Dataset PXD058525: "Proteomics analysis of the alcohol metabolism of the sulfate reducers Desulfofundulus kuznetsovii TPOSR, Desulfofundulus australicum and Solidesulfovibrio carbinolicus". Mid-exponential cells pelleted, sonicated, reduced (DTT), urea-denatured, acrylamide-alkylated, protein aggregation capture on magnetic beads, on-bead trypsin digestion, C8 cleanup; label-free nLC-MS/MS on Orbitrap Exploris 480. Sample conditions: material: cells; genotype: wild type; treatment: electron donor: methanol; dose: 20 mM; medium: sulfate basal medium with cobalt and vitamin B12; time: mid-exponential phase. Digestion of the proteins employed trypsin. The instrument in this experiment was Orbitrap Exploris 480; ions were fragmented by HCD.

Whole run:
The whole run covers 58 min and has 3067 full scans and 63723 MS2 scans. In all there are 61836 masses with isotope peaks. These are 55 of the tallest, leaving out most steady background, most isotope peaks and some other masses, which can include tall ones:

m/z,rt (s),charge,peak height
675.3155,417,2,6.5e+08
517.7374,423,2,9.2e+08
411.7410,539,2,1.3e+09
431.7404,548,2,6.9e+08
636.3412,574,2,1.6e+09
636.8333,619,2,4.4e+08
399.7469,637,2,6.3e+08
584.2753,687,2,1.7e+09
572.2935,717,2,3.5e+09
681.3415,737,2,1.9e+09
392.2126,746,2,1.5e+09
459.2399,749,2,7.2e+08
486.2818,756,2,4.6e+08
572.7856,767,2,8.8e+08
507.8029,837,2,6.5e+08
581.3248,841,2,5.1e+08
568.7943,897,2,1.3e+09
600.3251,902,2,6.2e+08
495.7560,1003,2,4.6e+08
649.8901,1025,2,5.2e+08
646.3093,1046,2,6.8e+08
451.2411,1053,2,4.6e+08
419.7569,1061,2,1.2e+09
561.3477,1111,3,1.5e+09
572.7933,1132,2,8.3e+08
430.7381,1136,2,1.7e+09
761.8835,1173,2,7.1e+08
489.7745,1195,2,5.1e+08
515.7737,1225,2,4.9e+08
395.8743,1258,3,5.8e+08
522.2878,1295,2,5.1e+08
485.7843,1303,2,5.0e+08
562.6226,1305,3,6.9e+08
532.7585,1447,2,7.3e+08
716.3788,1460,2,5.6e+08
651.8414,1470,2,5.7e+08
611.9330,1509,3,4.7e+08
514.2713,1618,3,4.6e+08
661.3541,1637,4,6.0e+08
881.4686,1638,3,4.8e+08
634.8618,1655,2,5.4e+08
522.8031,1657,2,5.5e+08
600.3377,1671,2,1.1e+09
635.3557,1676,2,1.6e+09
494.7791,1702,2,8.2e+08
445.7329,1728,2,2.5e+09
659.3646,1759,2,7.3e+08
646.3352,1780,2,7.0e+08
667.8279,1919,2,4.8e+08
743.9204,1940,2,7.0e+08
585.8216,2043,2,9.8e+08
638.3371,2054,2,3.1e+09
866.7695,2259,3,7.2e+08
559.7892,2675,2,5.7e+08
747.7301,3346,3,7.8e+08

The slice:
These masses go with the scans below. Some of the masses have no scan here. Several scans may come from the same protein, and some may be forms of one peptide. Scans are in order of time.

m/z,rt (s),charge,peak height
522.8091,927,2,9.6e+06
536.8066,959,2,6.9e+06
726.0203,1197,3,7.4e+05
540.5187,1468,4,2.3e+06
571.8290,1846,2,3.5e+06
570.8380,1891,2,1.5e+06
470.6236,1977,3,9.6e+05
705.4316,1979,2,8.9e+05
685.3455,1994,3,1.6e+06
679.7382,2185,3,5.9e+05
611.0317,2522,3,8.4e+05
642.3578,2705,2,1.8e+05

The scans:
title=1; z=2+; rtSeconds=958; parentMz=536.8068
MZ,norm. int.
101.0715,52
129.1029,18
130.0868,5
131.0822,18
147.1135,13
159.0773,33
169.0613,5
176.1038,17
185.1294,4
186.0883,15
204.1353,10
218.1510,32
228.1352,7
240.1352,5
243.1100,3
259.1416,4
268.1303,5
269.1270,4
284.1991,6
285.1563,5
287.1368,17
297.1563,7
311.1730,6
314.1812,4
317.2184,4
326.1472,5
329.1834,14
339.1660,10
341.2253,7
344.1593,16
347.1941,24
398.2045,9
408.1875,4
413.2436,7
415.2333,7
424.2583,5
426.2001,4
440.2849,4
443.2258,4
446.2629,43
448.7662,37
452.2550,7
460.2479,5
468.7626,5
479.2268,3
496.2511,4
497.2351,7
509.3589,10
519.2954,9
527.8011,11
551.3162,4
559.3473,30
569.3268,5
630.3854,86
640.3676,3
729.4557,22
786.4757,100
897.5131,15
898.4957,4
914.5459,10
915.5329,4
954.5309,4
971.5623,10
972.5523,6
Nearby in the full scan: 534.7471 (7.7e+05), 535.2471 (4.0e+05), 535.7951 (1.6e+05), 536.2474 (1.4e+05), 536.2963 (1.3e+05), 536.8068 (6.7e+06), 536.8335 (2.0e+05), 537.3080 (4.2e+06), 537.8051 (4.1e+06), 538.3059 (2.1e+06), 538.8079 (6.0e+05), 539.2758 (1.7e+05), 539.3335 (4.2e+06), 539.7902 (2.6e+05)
Ion assignments: 147.1135 [y1], 218.1510 [y2], 347.1941 [y3], 446.2629 [y4], 559.3473 [y5], 630.3854 [y6], 729.4557 [y7], 786.4757 [y8], 971.5623 [y10], 159.0773 [b2], 287.1368 [b3], 344.1593 [b4], 443.2258 [b5], 129.1029 [y1-H2O], 130.0868 [y1-NH3], 329.1834 [y3-H2O], 897.5131 [y9-NH3], 448.7662 [y9-H2O++], 954.5309 [y10-NH3], 269.1270 [b3-H2O], 326.1472 [b4-H2O], 426.2001 [b5-NH3], 496.2511 [b6-H2O], 497.2351 [b6-NH3], 131.0822 [a2], 259.1416 [a3], 415.2333 [a5], 527.8011 [prec-H2O++], 185.1294 [internal AI], 186.0883 [internal GQ], 228.1352 [internal GVA], 243.1100 [internal GQG], 284.1991 [internal VAI], 285.1563 [internal QGV], 413.2436 [internal AIVE], 101.0715 [immonium Q]
Peptide: TGQGVAIVEAK (prob. 99%)
Source protein: Bifunctional protein GlmU (glmU, A0A4P6HQH6, Solidesulfovibrio carbinolicus)

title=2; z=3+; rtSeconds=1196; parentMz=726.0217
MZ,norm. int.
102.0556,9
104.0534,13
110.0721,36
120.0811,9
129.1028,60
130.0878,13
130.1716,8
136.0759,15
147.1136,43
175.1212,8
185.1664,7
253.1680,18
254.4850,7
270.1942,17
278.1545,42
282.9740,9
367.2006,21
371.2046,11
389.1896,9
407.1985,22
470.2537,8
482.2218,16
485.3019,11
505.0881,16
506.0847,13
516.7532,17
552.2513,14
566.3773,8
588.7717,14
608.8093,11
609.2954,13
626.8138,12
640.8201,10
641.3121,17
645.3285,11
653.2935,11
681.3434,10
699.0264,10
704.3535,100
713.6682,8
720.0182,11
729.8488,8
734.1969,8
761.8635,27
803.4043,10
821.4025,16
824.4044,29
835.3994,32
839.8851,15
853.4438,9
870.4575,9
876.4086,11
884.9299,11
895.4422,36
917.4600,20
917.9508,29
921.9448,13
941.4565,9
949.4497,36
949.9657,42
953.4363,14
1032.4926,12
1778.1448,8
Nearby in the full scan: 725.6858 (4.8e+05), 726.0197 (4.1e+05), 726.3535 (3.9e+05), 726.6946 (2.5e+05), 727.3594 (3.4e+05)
Ion assignments: 147.1136 [y1], 278.1545 [y2], 407.1985 [y3], 824.4044 [y7], 895.4422 [y8], 1032.4926 [y9], 516.7532 [y9++], 588.7717 [y11++], 653.2935 [y12++], 953.4363 [y18++], 270.1942 [b2], 371.2046 [b7++], 870.4575 [b8], 640.8201 [b12++], 761.8635 [b15++], 835.3994 [b16++], 884.9299 [b17++], 949.4497 [b18++], 129.1028 [y1-H2O], 130.0878 [y1-NH3], 389.1896 [y3-H2O], 253.1680 [b2-NH3], 175.1212 [b3-H2O++], 853.4438 [b8-NH3], 876.4086 [b17-NH3++], 704.3535 [prec-CH4SO+++], 720.0182 [prec-NH3+++], 102.0556 [immonium E], 104.0534 [immonium M], 110.0721 [immonium H], 120.0811 [immonium F]
Peptide: LRPGAVM(ox)EEGSHAGNFVEMK isolated at M+1 (prob. 70%); or LRP(ox)GAVMEEGSHAGNFVEMK isolated at M+1 (prob. 30%)
These differ only in where the modification sits.
Source protein: Bifunctional protein GlmU (glmU, A0A4P6HQH6, Solidesulfovibrio carbinolicus)

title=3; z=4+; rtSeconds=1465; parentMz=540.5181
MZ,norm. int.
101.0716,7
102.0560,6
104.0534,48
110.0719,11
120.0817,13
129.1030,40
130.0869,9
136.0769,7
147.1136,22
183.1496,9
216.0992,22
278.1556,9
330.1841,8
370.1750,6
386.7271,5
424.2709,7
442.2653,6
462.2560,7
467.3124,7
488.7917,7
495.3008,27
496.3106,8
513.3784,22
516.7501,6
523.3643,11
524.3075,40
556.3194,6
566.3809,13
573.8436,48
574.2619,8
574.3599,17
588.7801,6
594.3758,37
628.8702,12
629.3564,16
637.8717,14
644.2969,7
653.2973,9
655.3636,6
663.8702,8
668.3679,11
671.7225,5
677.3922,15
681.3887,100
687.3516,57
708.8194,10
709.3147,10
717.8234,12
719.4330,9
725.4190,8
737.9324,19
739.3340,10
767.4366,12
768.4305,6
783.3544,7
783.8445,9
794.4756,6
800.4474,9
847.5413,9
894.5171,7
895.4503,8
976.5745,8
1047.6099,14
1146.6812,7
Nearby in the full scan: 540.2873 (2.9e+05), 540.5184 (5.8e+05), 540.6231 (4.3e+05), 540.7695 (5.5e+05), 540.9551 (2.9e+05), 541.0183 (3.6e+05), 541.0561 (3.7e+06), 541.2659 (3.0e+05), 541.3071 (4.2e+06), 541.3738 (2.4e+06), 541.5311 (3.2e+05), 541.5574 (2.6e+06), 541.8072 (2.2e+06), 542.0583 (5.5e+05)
Ion assignments: 147.1136 [y1], 278.1556 [y2], 895.4503 [y8], 516.7501 [y9++], 588.7801 [y11++], 653.2973 [y12++], 717.8234 [y13++], 783.3544 [y14++], 424.2709 [b4], 495.3008 [b5], 594.3758 [b6], 725.4190 [b7], 129.1030 [y1-H2O], 130.0869 [y1-NH3], 644.2969 [y12-H2O++], 708.8194 [y13-H2O++], 709.3147 [y13-NH3++], 467.3124 [a5], 566.3809 [a6], 102.0560 [immonium E], 104.0534 [immonium M], 110.0719 [immonium H], 120.0817 [immonium F]
Peptide: LRPGAVMEEGSHAGNFVEMK (prob. 99%)
Source protein: Bifunctional protein GlmU (glmU, A0A4P6HQH6, Solidesulfovibrio carbinolicus)

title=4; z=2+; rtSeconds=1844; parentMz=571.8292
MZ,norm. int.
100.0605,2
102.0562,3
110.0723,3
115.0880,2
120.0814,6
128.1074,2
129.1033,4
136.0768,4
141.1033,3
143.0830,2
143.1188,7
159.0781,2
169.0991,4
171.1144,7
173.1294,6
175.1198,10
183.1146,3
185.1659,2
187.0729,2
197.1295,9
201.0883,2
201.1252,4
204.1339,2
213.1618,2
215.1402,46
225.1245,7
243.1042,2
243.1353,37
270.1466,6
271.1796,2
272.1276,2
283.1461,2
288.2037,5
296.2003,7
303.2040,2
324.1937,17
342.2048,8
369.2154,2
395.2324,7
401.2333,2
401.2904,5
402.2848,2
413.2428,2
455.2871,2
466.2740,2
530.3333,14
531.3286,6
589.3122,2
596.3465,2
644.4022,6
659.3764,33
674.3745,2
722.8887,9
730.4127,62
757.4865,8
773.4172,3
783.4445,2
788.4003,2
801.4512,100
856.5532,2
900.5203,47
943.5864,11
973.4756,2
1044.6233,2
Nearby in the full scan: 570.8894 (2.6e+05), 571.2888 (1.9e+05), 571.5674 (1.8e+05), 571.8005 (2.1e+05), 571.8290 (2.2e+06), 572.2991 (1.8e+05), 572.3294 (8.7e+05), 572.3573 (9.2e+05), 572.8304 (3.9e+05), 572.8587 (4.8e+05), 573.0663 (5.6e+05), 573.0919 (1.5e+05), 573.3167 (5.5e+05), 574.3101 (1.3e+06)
Ion assignments: 175.1198 [y1], 288.2037 [y2], 401.2904 [y3], 530.3333 [y4], 659.3764 [y5], 730.4127 [y6], 801.4512 [y7], 401.2333 [y7++], 900.5203 [y8], 243.1353 [b2], 342.2048 [b3], 413.2428 [b4], 271.1796 [y2-NH3], 783.4445 [y7-H2O], 225.1245 [b2-H2O], 324.1937 [b3-H2O], 395.2324 [b4-H2O], 466.2740 [b5-H2O], 102.0562 [a1], 215.1402 [a2], 115.0880 [internal AA-CO], 143.0830 [internal AA], 143.1188 [internal VA-CO], 171.1144 [internal VA], 185.1659 [internal LV-CO], 201.0883 [internal AE], 213.1618 [internal LV], 272.1276 [internal AAE]
Peptide: ELVAAEEILR (prob. 99%)
Source protein: Bifunctional protein GlmU (glmU, A0A4P6HQH6, Solidesulfovibrio carbinolicus)
Likely co-fragmented peptide: VTSVLIEVVGK (2+, m/z 572.36): 201.1252 [b2], 204.1339 [y2], 303.2040 [y3], 644.4022 [y6], 757.4865 [y7], 856.5532 [y8], 943.5864 [y9]

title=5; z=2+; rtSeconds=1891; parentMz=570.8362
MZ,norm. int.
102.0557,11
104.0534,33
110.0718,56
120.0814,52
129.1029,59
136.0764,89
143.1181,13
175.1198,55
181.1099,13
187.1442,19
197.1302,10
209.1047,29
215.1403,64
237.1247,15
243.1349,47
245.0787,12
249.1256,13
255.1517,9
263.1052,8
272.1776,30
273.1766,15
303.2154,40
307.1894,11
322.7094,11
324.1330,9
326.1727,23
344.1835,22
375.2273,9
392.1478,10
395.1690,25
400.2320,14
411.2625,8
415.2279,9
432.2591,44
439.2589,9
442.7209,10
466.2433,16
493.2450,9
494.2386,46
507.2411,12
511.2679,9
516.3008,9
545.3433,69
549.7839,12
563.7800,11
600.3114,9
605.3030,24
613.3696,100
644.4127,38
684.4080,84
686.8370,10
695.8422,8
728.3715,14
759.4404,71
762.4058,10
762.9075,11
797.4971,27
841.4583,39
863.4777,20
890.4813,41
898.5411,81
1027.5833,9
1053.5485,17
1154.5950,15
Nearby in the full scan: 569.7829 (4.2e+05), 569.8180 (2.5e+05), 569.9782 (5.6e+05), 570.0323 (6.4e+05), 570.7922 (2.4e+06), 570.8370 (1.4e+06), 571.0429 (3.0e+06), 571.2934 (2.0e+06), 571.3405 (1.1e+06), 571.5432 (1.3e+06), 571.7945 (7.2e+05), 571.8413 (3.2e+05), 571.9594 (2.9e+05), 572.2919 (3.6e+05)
Ion assignments: 175.1198 [y1], 613.3696 [y5], 307.1894 [y5++], 684.4080 [y6], 797.4971 [y7], 898.5411 [y8], 1027.5833 [y9], 243.1349 [b2], 344.1835 [b3], 326.1727 [b3-H2O], 439.2589 [b4-H2O], 215.1403 [a2], 102.0557 [immonium E]
Peptide: LETIAPLLDR (prob. 99%)
Source protein: Bifunctional protein GlmU (glmU, A0A4P6HQH6, Solidesulfovibrio carbinolicus)
Likely co-fragmented peptide: HADAVKFDELTYMDVLEKR (4+, m/z 570.79): 209.1047 [b2], 303.2154 [y2], 324.1330 [b3], 395.1690 [b4], 432.2591 [y3], 494.2386 [b5], 545.3433 [y4], 644.4127 [y5], 759.4404 [y6], 890.4813 [y7], 1053.5485 [y8], 1154.5950 [y9]

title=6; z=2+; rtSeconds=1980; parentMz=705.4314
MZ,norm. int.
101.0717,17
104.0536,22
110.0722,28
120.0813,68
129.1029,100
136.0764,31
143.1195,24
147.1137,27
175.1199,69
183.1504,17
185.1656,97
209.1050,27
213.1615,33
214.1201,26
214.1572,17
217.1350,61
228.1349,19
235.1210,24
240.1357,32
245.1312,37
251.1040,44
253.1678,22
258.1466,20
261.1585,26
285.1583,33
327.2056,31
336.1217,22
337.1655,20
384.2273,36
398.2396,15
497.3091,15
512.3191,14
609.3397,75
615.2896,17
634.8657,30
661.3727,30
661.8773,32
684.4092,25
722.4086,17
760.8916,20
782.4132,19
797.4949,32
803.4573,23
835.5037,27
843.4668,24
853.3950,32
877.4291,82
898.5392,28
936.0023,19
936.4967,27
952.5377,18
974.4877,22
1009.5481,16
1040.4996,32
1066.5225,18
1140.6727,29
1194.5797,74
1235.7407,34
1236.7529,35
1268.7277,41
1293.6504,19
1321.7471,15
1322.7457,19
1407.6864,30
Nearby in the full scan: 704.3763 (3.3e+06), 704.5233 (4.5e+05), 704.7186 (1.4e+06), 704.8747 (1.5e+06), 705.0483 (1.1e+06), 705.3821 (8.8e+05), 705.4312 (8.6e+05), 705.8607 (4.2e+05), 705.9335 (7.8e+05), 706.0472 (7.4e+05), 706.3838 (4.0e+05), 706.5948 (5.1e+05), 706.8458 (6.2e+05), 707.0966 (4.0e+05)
Compared with scan 5, this peptide measures about 269.19 Da heavier. Shared peaks include that scan's y1, y6 and y8. Shifted by that mass: that scan's b2 to 512.3191 (b4 here).
Ion assignments: 175.1199 [y1], 684.4092 [y6], 898.5392 [y8], 1140.6727 [y10], 512.3191 [b4], 797.4949 [b7], 1235.7407 [b11], 253.1678 [b2-NH3], 1236.7529 [b11 isotope]
Peptide: LRLETIAPLLDR (prob. 90%)
Source protein: Bifunctional protein GlmU (glmU, A0A4P6HQH6, Solidesulfovibrio carbinolicus)
Likely co-fragmented peptide: IVGGVAVINVGAATETEMKEK (3+, m/z 706.05): 147.1137 [y1], 213.1615 [b2], 327.2056 [b4], 497.3091 [b6], 1194.5797 [y11], 1293.6504 [y12], 1407.6864 [y13]

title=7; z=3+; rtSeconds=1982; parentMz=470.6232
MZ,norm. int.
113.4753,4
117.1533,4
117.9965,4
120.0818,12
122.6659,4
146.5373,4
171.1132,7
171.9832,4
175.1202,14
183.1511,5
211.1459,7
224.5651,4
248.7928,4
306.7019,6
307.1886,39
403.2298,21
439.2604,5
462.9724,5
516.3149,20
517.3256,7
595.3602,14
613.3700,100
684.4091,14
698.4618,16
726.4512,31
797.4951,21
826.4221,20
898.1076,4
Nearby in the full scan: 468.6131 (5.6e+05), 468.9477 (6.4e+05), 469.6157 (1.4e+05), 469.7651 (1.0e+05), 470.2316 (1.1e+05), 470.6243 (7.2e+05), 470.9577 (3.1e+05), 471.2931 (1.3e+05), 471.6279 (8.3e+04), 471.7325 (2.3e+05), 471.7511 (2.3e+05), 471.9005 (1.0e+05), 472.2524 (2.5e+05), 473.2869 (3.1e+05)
The same neutral mass as scan 6, in a different charge state and at about the same time. Shared peaks include scan 6's b7, y1 and y6.
Ion assignments: 175.1202 [y1], 403.2298 [y3], 516.3149 [y4], 684.4091 [y6], 613.3700 [b5], 307.1886 [b5++], 726.4512 [b6], 797.4951 [b7], 595.3602 [b5-H2O], 439.2604 [b8-NH3++], 698.4618 [a6], 183.1511 [internal PL-CO], 211.1459 [internal PL]
Peptide: LRLETIAPLLDR (prob. 99%)
Source protein: Bifunctional protein GlmU (glmU, A0A4P6HQH6, Solidesulfovibrio carbinolicus)

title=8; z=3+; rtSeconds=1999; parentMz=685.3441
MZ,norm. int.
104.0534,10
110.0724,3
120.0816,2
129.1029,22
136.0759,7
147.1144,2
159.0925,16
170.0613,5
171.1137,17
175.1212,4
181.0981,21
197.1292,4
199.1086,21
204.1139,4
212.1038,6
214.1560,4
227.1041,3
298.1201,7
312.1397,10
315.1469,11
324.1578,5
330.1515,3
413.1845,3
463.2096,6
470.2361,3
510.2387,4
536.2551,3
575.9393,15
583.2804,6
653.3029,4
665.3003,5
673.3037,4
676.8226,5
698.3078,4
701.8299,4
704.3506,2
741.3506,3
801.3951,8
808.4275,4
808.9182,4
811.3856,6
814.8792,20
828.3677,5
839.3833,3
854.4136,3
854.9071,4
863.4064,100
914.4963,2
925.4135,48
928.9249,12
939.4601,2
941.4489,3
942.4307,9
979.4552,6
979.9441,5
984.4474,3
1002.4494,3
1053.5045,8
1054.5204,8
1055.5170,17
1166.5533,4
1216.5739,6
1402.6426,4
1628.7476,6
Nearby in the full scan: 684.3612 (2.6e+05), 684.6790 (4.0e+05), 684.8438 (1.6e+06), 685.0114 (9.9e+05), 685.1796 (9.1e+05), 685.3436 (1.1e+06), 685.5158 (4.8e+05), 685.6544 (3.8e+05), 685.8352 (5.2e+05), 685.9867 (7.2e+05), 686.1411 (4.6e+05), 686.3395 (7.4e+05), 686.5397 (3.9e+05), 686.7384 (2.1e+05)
Ion assignments: none made
Peptide: not identified

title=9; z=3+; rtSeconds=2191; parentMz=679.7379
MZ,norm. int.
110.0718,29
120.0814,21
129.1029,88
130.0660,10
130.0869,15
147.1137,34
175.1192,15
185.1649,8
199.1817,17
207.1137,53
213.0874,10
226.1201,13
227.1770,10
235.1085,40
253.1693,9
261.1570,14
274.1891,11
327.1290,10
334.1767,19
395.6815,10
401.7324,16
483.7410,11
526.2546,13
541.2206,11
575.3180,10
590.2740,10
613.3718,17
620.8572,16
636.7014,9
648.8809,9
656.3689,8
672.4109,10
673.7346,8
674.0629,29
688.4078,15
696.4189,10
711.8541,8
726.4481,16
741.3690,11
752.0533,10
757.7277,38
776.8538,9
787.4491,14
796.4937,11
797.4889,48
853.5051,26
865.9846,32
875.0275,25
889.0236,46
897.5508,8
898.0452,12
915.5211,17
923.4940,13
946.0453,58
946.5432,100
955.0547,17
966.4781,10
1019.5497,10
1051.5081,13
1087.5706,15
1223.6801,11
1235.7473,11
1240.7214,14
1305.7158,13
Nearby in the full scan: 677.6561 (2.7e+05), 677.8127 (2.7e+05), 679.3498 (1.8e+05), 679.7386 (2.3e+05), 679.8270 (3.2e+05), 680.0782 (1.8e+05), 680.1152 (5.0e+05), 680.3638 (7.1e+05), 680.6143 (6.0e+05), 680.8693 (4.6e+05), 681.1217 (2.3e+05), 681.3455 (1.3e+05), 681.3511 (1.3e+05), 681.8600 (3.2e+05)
Against scan 7, this peptide measures about 627.34 Da heavier. Recurring here: that scan's b5, b6 and b7.
Ion assignments: 147.1137 [y1], 261.1570 [y2], 401.7324 [y7++], 1240.7214 [y11], 620.8572 [y11++], 656.3689 [y12++], 613.3718 [b5], 726.4481 [b6], 797.4889 [b7], 1235.7473 [b11], 696.4189 [b12++], 796.4937 [b14++], 853.5051 [b15++], 889.0236 [b16++], 946.0453 [b17++], 129.1029 [y1-H2O], 130.0869 [y1-NH3], 1223.6801 [y11-NH3], 253.1693 [b2-NH3], 673.7346 [prec-H2O+++], 674.0629 [prec-NH3+++], 946.5432 [b17++ isotope]
Peptide: LRLETIAPLLDRLSNANK (prob. 99%)
Source protein: Bifunctional protein GlmU (glmU, A0A4P6HQH6, Solidesulfovibrio carbinolicus)

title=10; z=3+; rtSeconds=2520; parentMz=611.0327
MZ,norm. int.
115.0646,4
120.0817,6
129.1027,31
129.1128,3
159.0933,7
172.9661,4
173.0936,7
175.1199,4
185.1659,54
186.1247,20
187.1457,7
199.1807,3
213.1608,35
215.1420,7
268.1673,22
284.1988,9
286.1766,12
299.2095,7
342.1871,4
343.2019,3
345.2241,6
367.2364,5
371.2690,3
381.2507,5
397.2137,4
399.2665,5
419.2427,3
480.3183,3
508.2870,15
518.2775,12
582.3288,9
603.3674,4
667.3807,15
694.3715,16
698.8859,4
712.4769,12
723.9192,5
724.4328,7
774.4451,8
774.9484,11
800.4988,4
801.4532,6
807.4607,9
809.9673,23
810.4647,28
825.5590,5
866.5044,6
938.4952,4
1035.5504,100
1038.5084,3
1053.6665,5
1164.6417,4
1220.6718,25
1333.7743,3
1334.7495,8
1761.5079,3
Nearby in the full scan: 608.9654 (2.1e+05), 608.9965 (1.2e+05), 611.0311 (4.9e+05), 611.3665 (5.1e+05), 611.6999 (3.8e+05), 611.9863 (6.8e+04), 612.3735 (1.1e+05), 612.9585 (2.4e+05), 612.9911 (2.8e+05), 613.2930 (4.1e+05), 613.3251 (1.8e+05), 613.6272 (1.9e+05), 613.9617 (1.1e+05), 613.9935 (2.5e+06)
Ion assignments: 175.1199 [y1], 345.2241 [y3], 508.2870 [y4], 694.3715 [y5], 807.4607 [y6], 938.4952 [y7], 1035.5504 [y8], 518.2775 [y8++], 582.3288 [y9++], 1220.6718 [y10], 667.3807 [y11++], 723.9192 [y12++], 774.4451 [y13++], 809.9673 [y14++], 866.5044 [y15++], 213.1608 [b2], 284.1988 [b3], 801.4532 [y14-NH3++], 367.2364 [b4-H2O], 480.3183 [b5-H2O], 185.1659 [a2], 173.0936 [internal AT], 186.1247 [internal GK], 187.1457 [internal TL-CO], 215.1420 [internal TL], 268.1673 [internal LAT-H2O], 286.1766 [internal LAT], 299.2095 [internal LGK], 342.1871 [internal PML], 129.1128 [immonium R], 159.0933 [immonium W], 774.9484 [y13++ isotope], 810.4647 [y14++ isotope]
Peptide: VLATLLGKPMLWYVAR (prob. 99%)
Source protein: Bifunctional protein GlmU (glmU, A0A4P6HQH6, Solidesulfovibrio carbinolicus)

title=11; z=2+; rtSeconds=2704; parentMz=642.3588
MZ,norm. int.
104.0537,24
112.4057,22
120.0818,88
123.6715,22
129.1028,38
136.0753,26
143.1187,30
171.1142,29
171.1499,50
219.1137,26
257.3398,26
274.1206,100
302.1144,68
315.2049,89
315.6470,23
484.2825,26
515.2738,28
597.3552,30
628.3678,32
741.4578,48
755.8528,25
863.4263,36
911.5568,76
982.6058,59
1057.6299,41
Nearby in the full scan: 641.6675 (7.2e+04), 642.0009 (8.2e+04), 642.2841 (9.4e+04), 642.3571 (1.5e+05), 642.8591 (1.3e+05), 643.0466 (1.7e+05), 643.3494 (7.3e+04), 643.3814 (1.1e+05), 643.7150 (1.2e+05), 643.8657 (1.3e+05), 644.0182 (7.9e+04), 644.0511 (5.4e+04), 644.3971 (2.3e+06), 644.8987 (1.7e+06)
Ion assignments: 315.2049 [y3], 628.3678 [y6], 741.4578 [y7], 911.5568 [y9], 982.6058 [y10], 302.1144 [b2], 129.1028 [y1-H2O], 274.1206 [a2], 143.1187 [internal GL-CO], 171.1142 [internal GL]
Peptide: DWAGLLAELPAK (prob. 90%)
Source protein: Uncharacterized protein (C3Y92_10395, A0A4P6HK75, Solidesulfovibrio carbinolicus)

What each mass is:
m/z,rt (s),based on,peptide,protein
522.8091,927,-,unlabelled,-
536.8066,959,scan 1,TGQGVAIVEAK,glmU
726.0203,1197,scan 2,LRPGAVM(ox)EEGSHAGNFVEMK isolated at M+1 (site uncertain),glmU
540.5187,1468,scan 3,LRPGAVMEEGSHAGNFVEMK,glmU
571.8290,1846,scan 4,ELVAAEEILR,glmU
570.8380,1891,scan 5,LETIAPLLDR,glmU
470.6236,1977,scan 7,LRLETIAPLLDR,glmU
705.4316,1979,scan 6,LRLETIAPLLDR,glmU
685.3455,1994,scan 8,unlabelled,-
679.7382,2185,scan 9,LRLETIAPLLDRLSNANK,glmU
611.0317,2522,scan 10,VLATLLGKPMLWYVAR,glmU
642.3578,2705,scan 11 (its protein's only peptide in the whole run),DWAGLLAELPAK,Uncharacterized protein (A0A4P6HK75) (rests on one peptide)

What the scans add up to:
- Scans 1, 2, 3, 4, 5, 6, 7, 9 and 10: 7 peptides of Bifunctional protein GlmU (glmU, A0A4P6HQH6, Solidesulfovibrio carbinolicus). These scans cover residues 25-40, 148-158, 179-196, 235-244 and 336-355 of its 453 residues.